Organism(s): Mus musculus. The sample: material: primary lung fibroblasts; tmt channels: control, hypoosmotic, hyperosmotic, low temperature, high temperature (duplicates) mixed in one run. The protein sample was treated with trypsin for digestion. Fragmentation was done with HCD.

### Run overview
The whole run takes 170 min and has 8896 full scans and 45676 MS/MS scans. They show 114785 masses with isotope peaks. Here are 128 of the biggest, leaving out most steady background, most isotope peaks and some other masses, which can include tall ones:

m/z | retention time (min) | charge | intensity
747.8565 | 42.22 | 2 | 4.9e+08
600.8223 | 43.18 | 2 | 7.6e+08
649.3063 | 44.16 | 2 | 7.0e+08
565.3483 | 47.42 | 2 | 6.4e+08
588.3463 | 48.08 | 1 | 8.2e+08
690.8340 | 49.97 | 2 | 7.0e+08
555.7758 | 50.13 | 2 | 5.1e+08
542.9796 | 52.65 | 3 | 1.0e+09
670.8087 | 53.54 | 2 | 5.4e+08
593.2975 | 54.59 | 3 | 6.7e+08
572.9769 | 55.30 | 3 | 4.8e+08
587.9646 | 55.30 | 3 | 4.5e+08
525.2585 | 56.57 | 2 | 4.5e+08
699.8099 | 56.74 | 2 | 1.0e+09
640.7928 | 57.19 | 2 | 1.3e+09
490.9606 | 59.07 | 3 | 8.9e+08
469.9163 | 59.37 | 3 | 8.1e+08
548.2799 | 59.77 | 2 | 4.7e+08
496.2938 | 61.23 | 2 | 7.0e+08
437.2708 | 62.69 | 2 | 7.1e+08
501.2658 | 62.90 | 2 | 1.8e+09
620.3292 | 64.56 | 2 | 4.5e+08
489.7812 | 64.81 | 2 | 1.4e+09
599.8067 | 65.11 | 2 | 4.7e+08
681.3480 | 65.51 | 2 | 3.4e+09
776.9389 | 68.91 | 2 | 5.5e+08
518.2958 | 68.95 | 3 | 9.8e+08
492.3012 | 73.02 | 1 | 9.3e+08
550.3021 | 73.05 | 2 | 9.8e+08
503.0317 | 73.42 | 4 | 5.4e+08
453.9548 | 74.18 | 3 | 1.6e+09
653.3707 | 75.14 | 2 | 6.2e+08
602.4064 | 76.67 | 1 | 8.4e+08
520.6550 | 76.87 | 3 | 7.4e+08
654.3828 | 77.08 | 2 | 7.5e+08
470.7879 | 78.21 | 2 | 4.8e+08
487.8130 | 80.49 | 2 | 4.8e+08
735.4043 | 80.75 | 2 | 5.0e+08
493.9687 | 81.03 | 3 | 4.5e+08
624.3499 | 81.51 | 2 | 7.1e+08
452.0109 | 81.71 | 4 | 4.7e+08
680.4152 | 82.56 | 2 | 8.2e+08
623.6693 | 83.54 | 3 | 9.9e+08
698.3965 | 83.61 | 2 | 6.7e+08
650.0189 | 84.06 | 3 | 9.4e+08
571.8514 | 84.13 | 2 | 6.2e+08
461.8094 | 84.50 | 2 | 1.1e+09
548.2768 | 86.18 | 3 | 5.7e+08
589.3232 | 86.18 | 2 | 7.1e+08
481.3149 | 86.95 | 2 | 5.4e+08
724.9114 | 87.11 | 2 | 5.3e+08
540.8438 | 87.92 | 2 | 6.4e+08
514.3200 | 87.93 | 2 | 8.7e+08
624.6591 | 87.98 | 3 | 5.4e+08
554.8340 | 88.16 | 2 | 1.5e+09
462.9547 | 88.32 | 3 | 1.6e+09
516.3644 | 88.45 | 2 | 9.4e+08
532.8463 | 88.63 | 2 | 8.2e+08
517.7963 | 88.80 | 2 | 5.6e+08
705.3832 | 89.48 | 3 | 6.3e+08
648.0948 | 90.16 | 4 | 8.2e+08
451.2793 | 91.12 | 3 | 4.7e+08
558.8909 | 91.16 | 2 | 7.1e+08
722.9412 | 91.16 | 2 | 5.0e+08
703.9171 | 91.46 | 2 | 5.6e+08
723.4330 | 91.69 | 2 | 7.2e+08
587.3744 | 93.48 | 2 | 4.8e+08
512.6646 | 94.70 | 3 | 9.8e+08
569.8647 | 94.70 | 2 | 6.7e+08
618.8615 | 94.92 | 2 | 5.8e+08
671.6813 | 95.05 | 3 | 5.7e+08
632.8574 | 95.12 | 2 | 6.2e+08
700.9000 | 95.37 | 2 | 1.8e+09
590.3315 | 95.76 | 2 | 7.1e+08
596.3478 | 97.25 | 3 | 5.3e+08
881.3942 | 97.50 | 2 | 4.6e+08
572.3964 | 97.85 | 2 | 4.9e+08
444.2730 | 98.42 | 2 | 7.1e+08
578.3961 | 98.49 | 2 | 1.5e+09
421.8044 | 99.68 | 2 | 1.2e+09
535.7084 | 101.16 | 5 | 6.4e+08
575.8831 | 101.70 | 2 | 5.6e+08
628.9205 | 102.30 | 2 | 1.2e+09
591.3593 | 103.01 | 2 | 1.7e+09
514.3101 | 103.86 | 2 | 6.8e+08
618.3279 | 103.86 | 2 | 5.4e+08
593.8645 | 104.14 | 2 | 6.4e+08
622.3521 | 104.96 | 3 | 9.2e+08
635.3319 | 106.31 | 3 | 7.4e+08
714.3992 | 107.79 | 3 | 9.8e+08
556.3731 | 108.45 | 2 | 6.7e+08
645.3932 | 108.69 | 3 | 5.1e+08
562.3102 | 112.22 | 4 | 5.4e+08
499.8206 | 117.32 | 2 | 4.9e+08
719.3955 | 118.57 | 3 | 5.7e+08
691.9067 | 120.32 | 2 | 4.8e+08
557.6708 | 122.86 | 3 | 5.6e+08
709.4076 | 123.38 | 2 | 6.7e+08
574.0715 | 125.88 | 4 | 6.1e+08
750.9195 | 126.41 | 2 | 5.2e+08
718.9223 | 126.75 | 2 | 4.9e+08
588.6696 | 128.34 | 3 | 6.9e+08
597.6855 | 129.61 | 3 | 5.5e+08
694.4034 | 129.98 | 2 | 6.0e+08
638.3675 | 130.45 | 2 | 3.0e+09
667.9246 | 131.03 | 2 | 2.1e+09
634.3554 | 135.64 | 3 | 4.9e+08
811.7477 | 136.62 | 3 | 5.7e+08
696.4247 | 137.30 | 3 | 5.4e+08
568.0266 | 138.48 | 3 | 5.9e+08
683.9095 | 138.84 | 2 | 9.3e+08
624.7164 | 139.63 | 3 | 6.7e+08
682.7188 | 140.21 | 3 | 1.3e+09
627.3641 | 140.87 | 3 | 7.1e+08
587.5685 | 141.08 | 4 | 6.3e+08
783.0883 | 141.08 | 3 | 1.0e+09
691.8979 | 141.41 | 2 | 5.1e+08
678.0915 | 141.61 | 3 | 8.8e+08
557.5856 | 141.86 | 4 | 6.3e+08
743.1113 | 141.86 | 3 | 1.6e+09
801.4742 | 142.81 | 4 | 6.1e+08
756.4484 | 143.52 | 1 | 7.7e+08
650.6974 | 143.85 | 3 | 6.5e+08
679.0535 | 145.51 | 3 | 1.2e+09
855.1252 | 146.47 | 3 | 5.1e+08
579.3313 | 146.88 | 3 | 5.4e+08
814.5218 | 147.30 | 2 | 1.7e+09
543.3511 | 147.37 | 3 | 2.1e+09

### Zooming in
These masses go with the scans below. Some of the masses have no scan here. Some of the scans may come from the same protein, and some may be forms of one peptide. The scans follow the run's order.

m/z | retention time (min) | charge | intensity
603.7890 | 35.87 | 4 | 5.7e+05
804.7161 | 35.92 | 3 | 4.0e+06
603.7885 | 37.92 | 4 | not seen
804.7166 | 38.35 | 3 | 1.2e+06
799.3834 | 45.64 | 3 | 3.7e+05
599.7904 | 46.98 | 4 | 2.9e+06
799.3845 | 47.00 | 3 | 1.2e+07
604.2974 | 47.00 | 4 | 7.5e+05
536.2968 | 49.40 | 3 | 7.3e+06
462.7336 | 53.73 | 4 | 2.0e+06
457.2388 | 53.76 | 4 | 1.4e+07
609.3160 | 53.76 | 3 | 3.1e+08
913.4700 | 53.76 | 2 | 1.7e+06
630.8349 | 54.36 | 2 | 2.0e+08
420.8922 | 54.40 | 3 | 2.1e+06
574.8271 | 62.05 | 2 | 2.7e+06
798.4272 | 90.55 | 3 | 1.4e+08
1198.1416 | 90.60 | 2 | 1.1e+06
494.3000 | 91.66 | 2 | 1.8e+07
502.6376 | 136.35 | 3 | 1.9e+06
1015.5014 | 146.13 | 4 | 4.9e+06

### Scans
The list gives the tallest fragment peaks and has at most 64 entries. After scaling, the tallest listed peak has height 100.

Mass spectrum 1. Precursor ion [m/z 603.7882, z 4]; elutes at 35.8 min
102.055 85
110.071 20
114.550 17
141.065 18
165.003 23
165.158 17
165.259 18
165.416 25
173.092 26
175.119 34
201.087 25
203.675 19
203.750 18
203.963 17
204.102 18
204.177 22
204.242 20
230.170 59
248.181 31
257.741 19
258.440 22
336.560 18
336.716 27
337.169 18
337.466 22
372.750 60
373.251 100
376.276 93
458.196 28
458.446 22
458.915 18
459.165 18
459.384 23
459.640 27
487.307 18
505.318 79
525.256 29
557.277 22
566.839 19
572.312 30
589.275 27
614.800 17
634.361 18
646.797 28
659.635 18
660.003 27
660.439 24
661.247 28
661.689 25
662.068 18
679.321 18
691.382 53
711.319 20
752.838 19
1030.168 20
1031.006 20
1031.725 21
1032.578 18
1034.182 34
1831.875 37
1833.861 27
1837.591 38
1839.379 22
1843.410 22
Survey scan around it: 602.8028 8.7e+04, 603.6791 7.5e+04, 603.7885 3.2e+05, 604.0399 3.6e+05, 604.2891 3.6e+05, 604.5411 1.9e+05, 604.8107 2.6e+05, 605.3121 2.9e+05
Marked peaks:
- y1 +K(tmt), 376.276
- y2 +E, 505.318
- y3 +E, 634.361
- y4 +G, 691.382
- b8(2+), 589.275
- y2-18, 487.307
- immonium E, 102.055
- cleaved tag, 230.170
Match: (tmt)-RM(ox)QNDSAENETAEGEEK(tmt)
Certainty: high
From: Caldesmon 1 (Cald1, E9QA16)

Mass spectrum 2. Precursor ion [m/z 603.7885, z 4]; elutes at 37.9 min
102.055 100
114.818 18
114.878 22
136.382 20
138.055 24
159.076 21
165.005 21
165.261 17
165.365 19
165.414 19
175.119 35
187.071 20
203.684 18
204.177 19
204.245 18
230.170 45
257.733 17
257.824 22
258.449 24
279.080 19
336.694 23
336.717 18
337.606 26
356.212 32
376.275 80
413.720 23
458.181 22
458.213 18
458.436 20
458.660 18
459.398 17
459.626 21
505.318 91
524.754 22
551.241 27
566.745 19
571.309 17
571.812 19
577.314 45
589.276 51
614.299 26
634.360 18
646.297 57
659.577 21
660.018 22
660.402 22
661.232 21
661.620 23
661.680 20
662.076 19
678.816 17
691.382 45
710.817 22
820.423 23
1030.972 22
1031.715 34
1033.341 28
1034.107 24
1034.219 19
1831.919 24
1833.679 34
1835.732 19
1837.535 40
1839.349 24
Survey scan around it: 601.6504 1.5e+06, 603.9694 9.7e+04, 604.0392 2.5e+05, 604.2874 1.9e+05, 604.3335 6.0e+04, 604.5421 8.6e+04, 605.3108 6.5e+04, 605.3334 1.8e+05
The same precursor as scan 1, but 2 min later. Shared peaks include scan 1's b8(2+), y1, y2, y3 and y4.
Marked peaks:
- y1 +K(tmt), 376.275
- y2 +E, 505.318
- y3 +E, 634.360
- y4 +G, 691.382
- y5 +E, 820.423
- b7(2+), 524.754
- b8(2+) +E, 589.276
- b9(2+) +N, 646.297
- b10(2+) +E, 710.817
- immonium E, 102.055
- cleaved tag, 230.170
Match: (tmt)-RM(ox)QNDSAENETAEGEEK(tmt)
Certainty: very high
From: Caldesmon 1 (Cald1, E9QA16)

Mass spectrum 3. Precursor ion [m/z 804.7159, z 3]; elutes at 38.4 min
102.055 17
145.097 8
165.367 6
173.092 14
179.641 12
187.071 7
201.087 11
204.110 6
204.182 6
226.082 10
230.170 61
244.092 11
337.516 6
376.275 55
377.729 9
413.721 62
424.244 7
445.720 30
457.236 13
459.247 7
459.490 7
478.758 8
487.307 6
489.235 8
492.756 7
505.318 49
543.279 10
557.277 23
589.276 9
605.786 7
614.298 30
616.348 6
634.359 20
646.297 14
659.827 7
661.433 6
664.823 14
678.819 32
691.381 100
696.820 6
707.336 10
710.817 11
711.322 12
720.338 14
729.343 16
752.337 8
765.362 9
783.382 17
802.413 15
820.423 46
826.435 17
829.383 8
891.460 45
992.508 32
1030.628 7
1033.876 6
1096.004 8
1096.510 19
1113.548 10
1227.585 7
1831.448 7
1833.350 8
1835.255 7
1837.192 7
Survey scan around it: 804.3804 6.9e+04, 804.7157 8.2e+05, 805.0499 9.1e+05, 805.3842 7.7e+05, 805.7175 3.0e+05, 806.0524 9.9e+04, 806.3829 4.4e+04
Same neutral mass as scan 2, at another charge and at about the same time. Shared peaks include that scan's b8(2+), b9(2+), b10(2+), y1, y2, y3, y4 and y5.
Marked peaks:
- y1 +K(tmt), 376.275
- y2 +E, 505.318
- y3 +E, 634.359
- y4 +G, 691.381
- y5 +E, 820.423
- y6 +A, 891.460
- y7 +T, 992.508
- b5(2+), 445.720
- b6(2+) +S, 489.235
- b8(2+) +AE, 589.276
- b9(2+) +N, 646.297
- b10(2+) +E, 710.817
- y2-18, 487.307
- y3-18, 616.348
- y5-18, 802.413
- b5-64, 826.435
- b8-64, 1113.548
- b9-64, 1227.585
- b11-18(2+), 752.337
- precursor-64(3+), 783.382
- internal TA-28, 145.097
- internal TA, 173.092
- internal EG, 187.071
- internal AE, 201.087
- internal EN-18, 226.082
- internal EN, 244.092
- immonium E, 102.055
- cleaved tag, 230.170
- b10(2+) iso1, 711.322
Match: (tmt)-RM(ox)QNDSAENETAEGEEK(tmt)
Certainty: very high
From: Caldesmon 1 (Cald1, E9QA16)

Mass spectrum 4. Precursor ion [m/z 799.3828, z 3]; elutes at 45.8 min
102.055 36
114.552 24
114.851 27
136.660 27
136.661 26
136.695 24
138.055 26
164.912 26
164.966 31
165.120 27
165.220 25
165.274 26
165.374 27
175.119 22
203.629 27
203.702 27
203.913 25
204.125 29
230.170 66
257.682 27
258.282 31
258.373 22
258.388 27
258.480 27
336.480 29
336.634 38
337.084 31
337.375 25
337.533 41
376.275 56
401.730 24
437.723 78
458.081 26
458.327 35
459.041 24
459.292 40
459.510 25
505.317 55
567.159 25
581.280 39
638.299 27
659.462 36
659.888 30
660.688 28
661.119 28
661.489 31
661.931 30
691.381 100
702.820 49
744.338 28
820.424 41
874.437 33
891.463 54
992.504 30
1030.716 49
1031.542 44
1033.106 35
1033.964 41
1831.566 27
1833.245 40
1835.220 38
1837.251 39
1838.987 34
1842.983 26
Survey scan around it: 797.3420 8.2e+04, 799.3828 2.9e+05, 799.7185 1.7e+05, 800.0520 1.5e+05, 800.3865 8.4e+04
Against scan 1, this peptide measures about 16.00 Da lighter. Shared peaks include scan 1's y1, y2 and y4. Shifted by that mass, divided by the ion's charge: that scan's b8(2+) to 581.280.
Marked peaks:
- y1 +K(tmt), 376.275
- y2 +E, 505.317
- y4 +GE, 691.381
- y5 +E, 820.424
- y6 +A, 891.463
- y7 +T, 992.504
- b5, 874.437
- b5(2+), 437.723
- b8(2+) +SAE, 581.280
- b9(2+) +N, 638.299
- b10(2+) +E, 702.820
- b11-18(2+), 744.338
- immonium E, 102.055
- cleaved tag, 230.170
Match: (tmt)-RMQNDSAENETAEGEEK(tmt)
Certainty: very high
From: Caldesmon 1 (Cald1, E9QA16)

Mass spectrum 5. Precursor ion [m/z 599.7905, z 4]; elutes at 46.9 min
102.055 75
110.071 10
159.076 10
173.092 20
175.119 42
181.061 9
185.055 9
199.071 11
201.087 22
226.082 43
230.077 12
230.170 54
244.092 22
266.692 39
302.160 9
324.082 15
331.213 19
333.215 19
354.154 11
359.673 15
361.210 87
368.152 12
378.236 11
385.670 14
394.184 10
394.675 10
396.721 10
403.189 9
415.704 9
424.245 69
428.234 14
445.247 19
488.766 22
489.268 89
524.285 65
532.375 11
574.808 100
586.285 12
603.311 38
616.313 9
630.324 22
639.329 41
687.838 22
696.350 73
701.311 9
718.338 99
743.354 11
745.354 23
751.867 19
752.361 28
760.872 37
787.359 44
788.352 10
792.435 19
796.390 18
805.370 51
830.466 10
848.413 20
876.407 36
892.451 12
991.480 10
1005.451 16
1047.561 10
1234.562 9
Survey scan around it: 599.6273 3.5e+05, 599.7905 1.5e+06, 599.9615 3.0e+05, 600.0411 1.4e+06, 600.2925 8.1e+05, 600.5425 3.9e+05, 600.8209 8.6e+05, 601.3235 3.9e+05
Marked peaks:
- y1 +R, 175.119
- y2 +K(tmt), 532.375
- y2(2+), 266.692
- y3(2+) +E, 331.213
- y5(2+) +GE, 424.245
- y6(2+) +E, 488.766
- y7 +A, 1047.561
- y7(2+), 524.285
- y8(2+) +T, 574.808
- y9(2+) +E, 639.329
- y10(2+) +N, 696.350
- y11(2+) +E, 760.872
- y12(2+) +A, 796.390
- b1 +(tmt)-M, 361.210
- b2 +Q, 489.268
- b3 +N, 603.311
- b4 +D, 718.338
- b5 +S, 805.370
- b6 +A, 876.407
- b7 +E, 1005.451
- y9-18(2+), 630.324
- y10-17(2+), 687.838
- y11-18(2+), 751.867
- y11-17(2+), 752.361
- b3-17, 586.285
- b4-17, 701.311
- b5-18, 787.359
- a1, 333.215
- a6, 848.413
- internal SA, 159.076
- internal TA, 173.092
- internal AE, 201.087
- internal EN-18, 226.082
- internal ND, 230.077
- internal EN, 244.092
- immonium E, 102.055
- cleaved tag, 230.170
Match: (tmt)-MQNDSAENETAEGEEK(tmt)R
Certainty: very high
From: Caldesmon 1 (Cald1, E9QA16)

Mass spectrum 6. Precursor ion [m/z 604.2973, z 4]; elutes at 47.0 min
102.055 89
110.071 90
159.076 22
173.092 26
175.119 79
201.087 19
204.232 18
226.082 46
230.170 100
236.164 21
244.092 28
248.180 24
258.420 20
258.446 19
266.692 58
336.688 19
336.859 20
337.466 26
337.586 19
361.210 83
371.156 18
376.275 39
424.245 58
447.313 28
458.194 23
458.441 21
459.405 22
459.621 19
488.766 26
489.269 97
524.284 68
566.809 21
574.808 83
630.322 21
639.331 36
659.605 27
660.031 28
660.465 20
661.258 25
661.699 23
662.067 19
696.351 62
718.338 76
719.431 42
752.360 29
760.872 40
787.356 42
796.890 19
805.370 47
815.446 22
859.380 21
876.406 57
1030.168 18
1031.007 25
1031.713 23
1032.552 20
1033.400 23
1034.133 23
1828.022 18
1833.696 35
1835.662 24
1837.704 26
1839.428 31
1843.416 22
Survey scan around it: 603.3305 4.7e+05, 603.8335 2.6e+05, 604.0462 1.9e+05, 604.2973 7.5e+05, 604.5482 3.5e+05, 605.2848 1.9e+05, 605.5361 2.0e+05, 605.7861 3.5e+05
Marked peaks:
- y1 +R, 175.119
- y2(2+) +K(tmt), 266.692
- y5(2+) +GEE, 424.245
- y6(2+) +E, 488.766
- y7(2+) +A, 524.284
- y8(2+) +T, 574.808
- y9(2+) +E, 639.331
- y10(2+) +N, 696.351
- y11(2+) +E, 760.872
- y9-18(2+), 630.322
- y11-17(2+), 752.360
- immonium E, 102.055
- cleaved tag, 230.170
- y6(2+) iso1, 489.269
Match: (tmt)-M(ox)QNDSAENETAEGEEK(tmt)R isolated at M+2
Certainty: moderate
Runners-up: (tmt)-M(ox)QN(deam)DSAENETAEGEEK(tmt)R isolated at M+1, very low
Deamidation and a 13C precursor both add about 1 Da.
From: Caldesmon 1 (Cald1, E9QA16)

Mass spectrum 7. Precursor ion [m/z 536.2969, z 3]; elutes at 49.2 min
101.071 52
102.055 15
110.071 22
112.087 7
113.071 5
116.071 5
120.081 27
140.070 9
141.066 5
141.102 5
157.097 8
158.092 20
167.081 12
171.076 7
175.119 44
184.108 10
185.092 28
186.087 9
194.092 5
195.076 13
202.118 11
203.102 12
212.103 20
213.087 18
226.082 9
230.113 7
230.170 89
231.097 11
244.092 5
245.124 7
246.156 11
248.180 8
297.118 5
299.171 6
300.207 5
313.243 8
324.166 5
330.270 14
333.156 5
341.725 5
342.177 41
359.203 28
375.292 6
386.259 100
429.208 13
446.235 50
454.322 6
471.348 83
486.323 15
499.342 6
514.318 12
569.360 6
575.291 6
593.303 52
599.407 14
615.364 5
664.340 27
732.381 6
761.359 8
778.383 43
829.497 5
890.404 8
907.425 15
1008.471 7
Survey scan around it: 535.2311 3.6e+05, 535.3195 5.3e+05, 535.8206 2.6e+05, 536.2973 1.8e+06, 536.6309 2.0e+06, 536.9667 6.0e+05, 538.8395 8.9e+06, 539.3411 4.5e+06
Marked peaks:
- y1 +R, 175.119
- y3 +PS, 359.203
- y4 +S, 446.235
- y5 +F, 593.303
- y6 +A, 664.340
- y7 +N, 778.383
- y8 +E, 907.425
- y9 +T, 1008.471
- b2 +LK(tmt), 471.348
- b3 +Q, 599.407
- b3(2+), 300.207
- b5 +TE, 829.497
- y1-17, 158.092
- y2-17, 245.124
- y3-17, 342.177
- y4-17, 429.208
- y5-18, 575.291
- y7-17, 761.359
- y8-17, 890.404
- b2-17, 454.322
- b4-18(2+), 341.725
- internal SP-28, 157.097
- internal SP-18, 167.081
- internal SP, 185.092
- internal NA, 186.087
- internal QT-28, 202.118
- internal TE-28, 203.102
- internal QT-18, 212.103
- internal TE-18, 213.087
- internal EN-18, 226.082
- internal QT, 230.113
- internal TE, 231.097
- internal EN, 244.092
- internal NAF, 333.156
- internal K(tmt)Q, 486.323
- immonium Q, 101.071
- immonium E, 102.055
- immonium R-17, 112.087
- immonium F, 120.081
- cleaved tag, 230.170
Match: LK(tmt)QTENAFSPSR
Certainty: very high
From: Caldesmon 1 (Cald1, E9QA16)

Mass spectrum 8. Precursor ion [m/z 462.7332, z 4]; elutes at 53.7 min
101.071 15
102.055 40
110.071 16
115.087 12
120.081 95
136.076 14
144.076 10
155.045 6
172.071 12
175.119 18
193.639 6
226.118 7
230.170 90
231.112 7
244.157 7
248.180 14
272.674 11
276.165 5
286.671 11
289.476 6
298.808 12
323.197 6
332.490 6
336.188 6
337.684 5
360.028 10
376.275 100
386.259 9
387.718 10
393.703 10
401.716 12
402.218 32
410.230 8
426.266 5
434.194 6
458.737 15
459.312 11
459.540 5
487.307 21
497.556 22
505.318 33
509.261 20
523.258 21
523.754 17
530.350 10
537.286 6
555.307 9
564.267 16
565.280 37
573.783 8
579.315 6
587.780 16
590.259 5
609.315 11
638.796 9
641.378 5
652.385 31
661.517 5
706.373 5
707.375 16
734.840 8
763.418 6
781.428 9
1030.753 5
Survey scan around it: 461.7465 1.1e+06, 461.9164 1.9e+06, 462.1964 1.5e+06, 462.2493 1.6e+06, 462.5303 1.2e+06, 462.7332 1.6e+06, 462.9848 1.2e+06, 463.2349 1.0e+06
Marked peaks:
- y1 +K(tmt), 376.275
- y3(2+) +FE(na), 337.684
- y6(2+) +NEE, 523.754
- y8(2+) +TE, 638.796
- b1(2+) +(tmt)-R, 193.639
- b3(2+) +GE, 286.671
- b5(2+) +TE, 401.716
- b6(2+) +N, 458.737
- b7(2+) +E, 523.258
- b8(2+) +E, 587.780
- b2-17, 426.266
- b3-17, 555.307
- immonium E, 102.055
- immonium F, 120.081
- cleaved tag, 230.170
Match: (tmt)-RGETENEEFEK(tmt) plus a sodium ion in place of a proton (+21.982 Da), site not determined
Certainty: high
From: Caldesmon 1 (Cald1, E9QA16)

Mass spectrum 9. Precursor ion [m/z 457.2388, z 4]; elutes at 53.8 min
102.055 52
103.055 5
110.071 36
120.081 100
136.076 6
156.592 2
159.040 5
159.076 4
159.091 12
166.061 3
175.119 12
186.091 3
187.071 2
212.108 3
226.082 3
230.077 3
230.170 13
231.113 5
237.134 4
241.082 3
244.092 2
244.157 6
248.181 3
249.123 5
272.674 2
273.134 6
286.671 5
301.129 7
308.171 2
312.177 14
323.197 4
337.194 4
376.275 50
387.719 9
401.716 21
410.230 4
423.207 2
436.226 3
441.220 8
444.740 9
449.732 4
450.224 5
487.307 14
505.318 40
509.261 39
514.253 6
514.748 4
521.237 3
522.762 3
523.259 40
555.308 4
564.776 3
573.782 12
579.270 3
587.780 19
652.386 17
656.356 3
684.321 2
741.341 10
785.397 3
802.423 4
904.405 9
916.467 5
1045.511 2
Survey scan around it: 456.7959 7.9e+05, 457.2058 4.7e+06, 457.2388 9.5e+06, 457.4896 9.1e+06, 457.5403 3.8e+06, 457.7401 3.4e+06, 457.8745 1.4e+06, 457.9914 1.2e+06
Against scan 8, this peptide measures about 21.98 Da lighter. The peaks in common include scan 8's b3(2+), b5(2+), b7(2+), b8(2+) and y1.
Marked peaks:
- y1 +K(tmt), 376.275
- y2 +E, 505.318
- y3 +F, 652.386
- b3(2+) +(tmt)-RGE, 286.671
- b4(2+) +T, 337.194
- b5 +E, 802.423
- b5(2+), 401.716
- b6 +N, 916.467
- b7 +E, 1045.511
- b7(2+), 523.259
- b8(2+) +E, 587.780
- y2-18, 487.307
- y2-18(2+), 244.157
- b3-17, 555.308
- b4-17, 656.356
- b5-17, 785.397
- b6-18(2+), 449.732
- b6-17(2+), 450.224
- b7-18(2+), 514.253
- b7-17(2+), 514.748
- b8-17(2+), 579.270
- internal GE-28, 159.076
- internal GE, 187.071
- internal EN-18, 226.082
- internal EN, 244.092
- immonium E, 102.055
- immonium F, 120.081
- cleaved tag, 230.170
Match: (tmt)-RGETENEEFEK(tmt)
Certainty: very high
From: Caldesmon 1 (Cald1, E9QA16)

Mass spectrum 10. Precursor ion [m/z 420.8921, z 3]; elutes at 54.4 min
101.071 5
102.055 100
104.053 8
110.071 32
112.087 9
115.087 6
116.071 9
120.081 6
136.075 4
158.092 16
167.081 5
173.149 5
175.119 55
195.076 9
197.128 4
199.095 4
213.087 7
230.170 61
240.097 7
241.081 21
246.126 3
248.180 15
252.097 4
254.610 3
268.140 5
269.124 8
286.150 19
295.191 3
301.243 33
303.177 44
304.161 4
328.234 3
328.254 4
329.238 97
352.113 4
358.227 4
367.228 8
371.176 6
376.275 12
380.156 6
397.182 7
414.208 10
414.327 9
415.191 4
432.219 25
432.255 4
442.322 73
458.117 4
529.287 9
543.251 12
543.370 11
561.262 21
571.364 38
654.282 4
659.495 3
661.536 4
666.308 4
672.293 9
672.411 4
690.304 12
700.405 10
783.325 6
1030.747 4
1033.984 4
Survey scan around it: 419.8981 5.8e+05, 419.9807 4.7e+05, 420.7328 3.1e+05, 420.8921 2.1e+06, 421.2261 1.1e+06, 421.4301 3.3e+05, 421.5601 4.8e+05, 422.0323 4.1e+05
Marked peaks:
- y1 +R, 175.119
- y2 +Q, 303.177
- y3 +E, 432.219
- y4 +E, 561.262
- y5 +E, 690.304
- b1 +(tmt)-V, 329.238
- b2 +L, 442.322
- b3 +E, 571.364
- b4 +E, 700.405
- y1-17, 158.092
- y2-17, 286.150
- y3-18, 414.208
- y3-17, 415.191
- y4-18, 543.251
- y5-18, 672.293
- a1, 301.243
- a2, 414.327
- a3, 543.370
- a4, 672.411
- immonium Q, 101.071
- immonium E, 102.055
- immonium R-17, 112.087
- cleaved tag, 230.170
Match: (tmt)-VLEEEEQR
Certainty: very high
From: Caldesmon 1 (Cald1, E9QA16)

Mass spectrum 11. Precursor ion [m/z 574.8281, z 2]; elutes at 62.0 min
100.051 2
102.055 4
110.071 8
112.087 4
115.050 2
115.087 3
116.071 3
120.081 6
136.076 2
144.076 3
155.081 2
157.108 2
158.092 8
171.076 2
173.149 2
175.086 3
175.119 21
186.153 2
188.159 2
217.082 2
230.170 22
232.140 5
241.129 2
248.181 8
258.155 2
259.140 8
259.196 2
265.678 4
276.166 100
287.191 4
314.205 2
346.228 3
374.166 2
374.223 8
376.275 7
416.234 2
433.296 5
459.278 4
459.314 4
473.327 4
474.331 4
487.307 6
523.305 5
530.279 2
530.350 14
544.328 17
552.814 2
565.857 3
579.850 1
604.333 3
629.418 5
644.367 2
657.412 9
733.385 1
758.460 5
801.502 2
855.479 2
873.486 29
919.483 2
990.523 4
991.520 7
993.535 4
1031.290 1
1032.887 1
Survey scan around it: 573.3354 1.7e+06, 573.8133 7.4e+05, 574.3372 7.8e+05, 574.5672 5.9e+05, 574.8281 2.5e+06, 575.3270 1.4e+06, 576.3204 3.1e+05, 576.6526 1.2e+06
Marked peaks:
- y1 +R, 175.119
- y2 +T, 276.166
- b1 +(tmt)-G, 287.191
- b2 +S, 374.223
- b3 +L, 487.307
- b4 +G, 544.328
- b5 +L, 657.412
- b6 +T, 758.460
- b7 +D, 873.486
- y1-18, 157.108
- y1-17, 158.092
- y2-18, 258.155
- y2-17, 259.140
- y3-17, 374.166
- b7-18, 855.479
- a1, 259.196
- a2, 346.228
- a3, 459.314
- a5, 629.418
- internal TD, 217.082
- immonium R-17, 112.087
- cleaved tag, 230.170
Match: (tmt)-GSLGLTDTR
Certainty: very high
From: Nucleoside diphosphate kinase 6 (Nme6, O88425)

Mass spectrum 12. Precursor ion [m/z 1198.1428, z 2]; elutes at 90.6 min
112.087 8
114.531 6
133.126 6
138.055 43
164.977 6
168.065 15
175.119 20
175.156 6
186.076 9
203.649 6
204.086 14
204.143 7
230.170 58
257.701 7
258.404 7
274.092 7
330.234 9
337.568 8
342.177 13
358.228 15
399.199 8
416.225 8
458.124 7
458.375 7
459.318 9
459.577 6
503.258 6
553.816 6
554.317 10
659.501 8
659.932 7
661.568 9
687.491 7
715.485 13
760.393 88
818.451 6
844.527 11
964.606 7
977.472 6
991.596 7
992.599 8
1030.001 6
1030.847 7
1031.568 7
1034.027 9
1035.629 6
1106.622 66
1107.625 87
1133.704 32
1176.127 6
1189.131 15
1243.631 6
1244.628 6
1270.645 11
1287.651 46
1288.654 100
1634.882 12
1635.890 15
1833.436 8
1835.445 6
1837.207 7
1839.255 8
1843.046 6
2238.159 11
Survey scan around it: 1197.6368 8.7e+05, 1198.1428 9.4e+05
Marked peaks:
- y1 +R, 175.119
- y4 +GPS, 416.225
- y5 +S, 503.258
- y8 +GSL, 760.393
- y13, 1287.651
- b1 +(tmt)-Q, 358.228
- b2 +K(tmt), 715.485
- b3 +E, 844.527
- b4 +F, 991.596
- b5 +D, 1106.622
- y3-17, 342.177
- y4-17, 399.199
- a1, 330.234
- a2, 687.491
- immonium R-17, 112.087
- cleaved tag, 230.170
- b4 iso1, 992.599
- b5 iso1, 1107.625
- y13 iso1, 1288.654
Match: (tmt)-QK(tmt)EFDPTITDGSLSGPSR isolated at M+2
Certainty: very high
From: Caldesmon 1 (Cald1, E9QA16)

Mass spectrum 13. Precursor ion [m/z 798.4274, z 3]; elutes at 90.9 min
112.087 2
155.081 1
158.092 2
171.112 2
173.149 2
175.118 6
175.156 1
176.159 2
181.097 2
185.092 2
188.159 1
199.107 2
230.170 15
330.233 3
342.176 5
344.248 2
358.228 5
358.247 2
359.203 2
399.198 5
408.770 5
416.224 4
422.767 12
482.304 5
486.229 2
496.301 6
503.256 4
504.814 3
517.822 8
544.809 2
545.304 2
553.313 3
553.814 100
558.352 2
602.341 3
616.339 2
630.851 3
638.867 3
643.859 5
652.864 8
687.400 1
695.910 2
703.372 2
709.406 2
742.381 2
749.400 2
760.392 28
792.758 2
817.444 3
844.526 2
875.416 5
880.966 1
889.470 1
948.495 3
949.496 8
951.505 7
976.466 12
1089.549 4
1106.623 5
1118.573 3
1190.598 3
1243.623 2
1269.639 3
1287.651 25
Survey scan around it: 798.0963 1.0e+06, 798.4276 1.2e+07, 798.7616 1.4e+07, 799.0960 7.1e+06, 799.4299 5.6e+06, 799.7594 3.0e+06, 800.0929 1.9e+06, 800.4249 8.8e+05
Marked peaks:
- y1 +R, 175.118
- y3 +PS, 359.203
- y4 +G, 416.224
- y5 +S, 503.256
- y6 +L, 616.339
- y7 +S, 703.372
- y8 +G, 760.392
- y9 +D, 875.416
- y10 +T, 976.466
- y11 +I, 1089.549
- y12 +T, 1190.598
- y13 +P, 1287.651
- b1 +(tmt)-Q, 358.228
- b2(2+) +K(tmt), 358.247
- b3 +E, 844.526
- b3(2+), 422.767
- b4(2+) +F, 496.301
- b5 +D, 1106.623
- b5(2+), 553.814
- b6(2+) +P, 602.341
- b7(2+) +T, 652.864
- b8(2+) +I, 709.406
- b10(2+) +TD, 817.444
- b12(2+) +GS, 889.470
- y1-17, 158.092
- y3-17, 342.176
- y4-17, 399.198
- y5-17, 486.229
- y8-18, 742.381
- y13-18, 1269.639
- b5-18(2+), 544.809
- b5-17(2+), 545.304
- b7-18(2+), 643.859
- a1, 330.233
- precursor-17(3+), 792.758
- internal GP, 155.081
- internal PT-28, 171.112
- internal PT-18, 181.097
- internal PS, 185.092
- internal PT, 199.107
- internal K(tmt)EFD, 749.400
- immonium R-17, 112.087
- cleaved tag, 230.170
Match: (tmt)-QK(tmt)EFDPTITDGSLSGPSR
Certainty: very high
From: Caldesmon 1 (Cald1, E9QA16)

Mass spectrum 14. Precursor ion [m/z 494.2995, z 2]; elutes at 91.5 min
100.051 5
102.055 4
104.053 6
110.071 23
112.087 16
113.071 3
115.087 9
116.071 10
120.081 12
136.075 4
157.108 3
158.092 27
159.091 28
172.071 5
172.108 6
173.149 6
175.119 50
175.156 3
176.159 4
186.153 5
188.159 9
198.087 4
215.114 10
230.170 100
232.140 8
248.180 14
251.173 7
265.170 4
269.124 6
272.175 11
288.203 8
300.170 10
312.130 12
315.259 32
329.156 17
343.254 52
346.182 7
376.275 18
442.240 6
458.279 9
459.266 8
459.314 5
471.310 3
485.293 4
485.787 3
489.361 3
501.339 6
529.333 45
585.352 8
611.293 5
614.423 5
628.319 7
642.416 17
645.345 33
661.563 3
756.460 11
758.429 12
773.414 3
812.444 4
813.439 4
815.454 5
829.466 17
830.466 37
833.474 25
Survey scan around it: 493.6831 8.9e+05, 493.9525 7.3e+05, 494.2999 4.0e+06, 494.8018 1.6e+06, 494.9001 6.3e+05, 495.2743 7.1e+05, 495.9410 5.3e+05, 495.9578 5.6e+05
Marked peaks:
- y1 +R, 175.119
- y2 +G, 232.140
- y4 +GG, 346.182
- y5 +I, 459.266
- y6 +W, 645.345
- b1 +(tmt)-L, 343.254
- b2 +W, 529.333
- b3 +I, 642.416
- b5 +GG, 756.460
- y1-18, 157.108
- y1-17, 158.092
- y2-17, 215.114
- y4-17, 329.156
- y5-17, 442.240
- y6-17, 628.319
- a1, 315.259
- a2, 501.339
- a3, 614.423
- precursor-18(2+), 485.293
- precursor-17(2+), 485.787
- internal GGG, 172.071
- internal WI-28, 272.175
- internal WI, 300.170
- immonium R-17, 112.087
- immonium W, 159.091
- cleaved tag, 230.170
Match: (tmt)-LWIGGGR
Certainty: moderate
Runners-up: (tmt)-WLIGGGR, very low
These differ by one swap of neighbours.

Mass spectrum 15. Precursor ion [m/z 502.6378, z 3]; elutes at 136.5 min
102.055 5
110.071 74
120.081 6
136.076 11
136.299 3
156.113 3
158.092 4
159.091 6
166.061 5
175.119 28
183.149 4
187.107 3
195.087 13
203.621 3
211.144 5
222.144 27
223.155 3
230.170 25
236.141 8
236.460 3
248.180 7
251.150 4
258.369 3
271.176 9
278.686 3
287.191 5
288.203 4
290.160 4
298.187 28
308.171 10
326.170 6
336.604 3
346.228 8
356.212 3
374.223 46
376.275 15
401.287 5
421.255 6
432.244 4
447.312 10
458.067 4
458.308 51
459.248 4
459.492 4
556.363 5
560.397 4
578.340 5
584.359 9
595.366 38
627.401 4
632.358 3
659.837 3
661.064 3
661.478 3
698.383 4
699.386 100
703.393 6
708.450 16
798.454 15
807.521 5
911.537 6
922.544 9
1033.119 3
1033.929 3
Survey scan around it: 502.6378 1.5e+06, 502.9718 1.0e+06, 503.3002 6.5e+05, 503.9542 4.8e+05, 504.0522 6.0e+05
Marked peaks:
- y1 +R, 175.119
- y2 +I, 288.203
- y3 +L, 401.287
- y4 +G, 458.308
- y5 +H, 595.366
- y5(2+), 298.187
- y6 +L, 708.450
- y7 +V, 807.521
- y8 +D, 922.544
- b1 +(tmt)-G, 287.191
- b2 +S, 374.223
- b4 +PI, 584.359
- b5 +D, 699.386
- b6 +V, 798.454
- b7 +L, 911.537
- y1-17, 158.092
- y2-17, 271.176
- y5-17, 578.340
- b2-18, 356.212
- a2, 346.228
- a4, 556.363
- internal PI-28, 183.149
- internal HG, 195.087
- internal PI, 211.144
- internal LH-28, 223.155
- internal LH, 251.150
- internal LHG, 308.171
- internal PID, 326.170
- internal LHGL, 421.255
- immonium H, 110.071
- cleaved tag, 230.170
Match: (tmt)-GSPIDVLHGLIR
Certainty: very high
From: Widely-interspaced zinc finger motifs (Wiz, F6ZBR8)

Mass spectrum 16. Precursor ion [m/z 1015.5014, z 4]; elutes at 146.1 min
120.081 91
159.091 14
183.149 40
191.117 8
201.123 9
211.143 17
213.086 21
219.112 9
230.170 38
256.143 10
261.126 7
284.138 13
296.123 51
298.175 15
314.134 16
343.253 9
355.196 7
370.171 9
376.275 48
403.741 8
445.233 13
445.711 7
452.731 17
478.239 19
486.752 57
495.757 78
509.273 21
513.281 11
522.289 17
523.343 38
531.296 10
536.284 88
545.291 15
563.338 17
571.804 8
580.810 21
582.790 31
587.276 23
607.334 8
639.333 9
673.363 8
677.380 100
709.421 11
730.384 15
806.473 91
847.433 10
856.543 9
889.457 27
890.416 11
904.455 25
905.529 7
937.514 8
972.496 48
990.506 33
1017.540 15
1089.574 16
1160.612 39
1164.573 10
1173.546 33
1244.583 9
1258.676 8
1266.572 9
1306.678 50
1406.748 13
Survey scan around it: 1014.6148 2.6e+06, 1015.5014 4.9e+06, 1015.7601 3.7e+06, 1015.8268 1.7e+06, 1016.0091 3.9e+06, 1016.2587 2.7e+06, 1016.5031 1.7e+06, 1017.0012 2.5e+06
Marked peaks: nothing assigned
Match: no peptide assigned

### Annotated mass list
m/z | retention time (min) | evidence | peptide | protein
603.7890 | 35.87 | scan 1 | (tmt)-RM(ox)QNDSAENETAEGEEK(tmt) | Cald1
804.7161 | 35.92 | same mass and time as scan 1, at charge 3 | (tmt)-RM(ox)QNDSAENETAEGEEK(tmt) | Cald1
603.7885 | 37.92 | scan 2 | (tmt)-RM(ox)QNDSAENETAEGEEK(tmt) | Cald1
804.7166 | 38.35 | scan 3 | (tmt)-RM(ox)QNDSAENETAEGEEK(tmt) | Cald1
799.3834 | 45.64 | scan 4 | (tmt)-RMQNDSAENETAEGEEK(tmt) | Cald1
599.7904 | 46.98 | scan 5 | (tmt)-MQNDSAENETAEGEEK(tmt)R | Cald1
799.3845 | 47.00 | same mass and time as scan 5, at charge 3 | (tmt)-MQNDSAENETAEGEEK(tmt)R | Cald1
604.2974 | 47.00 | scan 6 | (tmt)-M(ox)QNDSAENETAEGEEK(tmt)R isolated at M+2 (uncertain) | Cald1
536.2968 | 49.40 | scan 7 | LK(tmt)QTENAFSPSR | Cald1
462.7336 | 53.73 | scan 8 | (tmt)-RGETENEEFEK(tmt) + a sodium ion in place of a proton (+21.982 Da) (site open) | Cald1
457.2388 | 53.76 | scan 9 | (tmt)-RGETENEEFEK(tmt) | Cald1
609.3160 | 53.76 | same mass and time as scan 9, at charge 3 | (tmt)-RGETENEEFEK(tmt) | Cald1
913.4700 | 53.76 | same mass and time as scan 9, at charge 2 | (tmt)-RGETENEEFEK(tmt) | Cald1
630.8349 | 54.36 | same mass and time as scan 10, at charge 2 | (tmt)-VLEEEEQR | Cald1
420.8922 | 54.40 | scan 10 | (tmt)-VLEEEEQR | Cald1
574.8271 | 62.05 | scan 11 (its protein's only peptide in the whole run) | (tmt)-GSLGLTDTR | Nme6 (rests on one peptide)
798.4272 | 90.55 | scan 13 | (tmt)-QK(tmt)EFDPTITDGSLSGPSR | Cald1
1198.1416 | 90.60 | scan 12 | (tmt)-QK(tmt)EFDPTITDGSLSGPSR isolated at M+2 | Cald1
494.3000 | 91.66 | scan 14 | (tmt)-LWIGGGR (uncertain) | -
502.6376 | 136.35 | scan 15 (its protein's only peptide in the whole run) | (tmt)-GSPIDVLHGLIR | Wiz (rests on one peptide)
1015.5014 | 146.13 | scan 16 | unassigned | -

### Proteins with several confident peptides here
- Scans 1, 2, 3, 4, 5, 6, 7, 8, 9, 10, 12 and 13: 6 peptides of Caldesmon 1 (Cald1, E9QA16). These scans cover residues 118-153, 246-257, 287-297 and 322-329 of its 536 residues.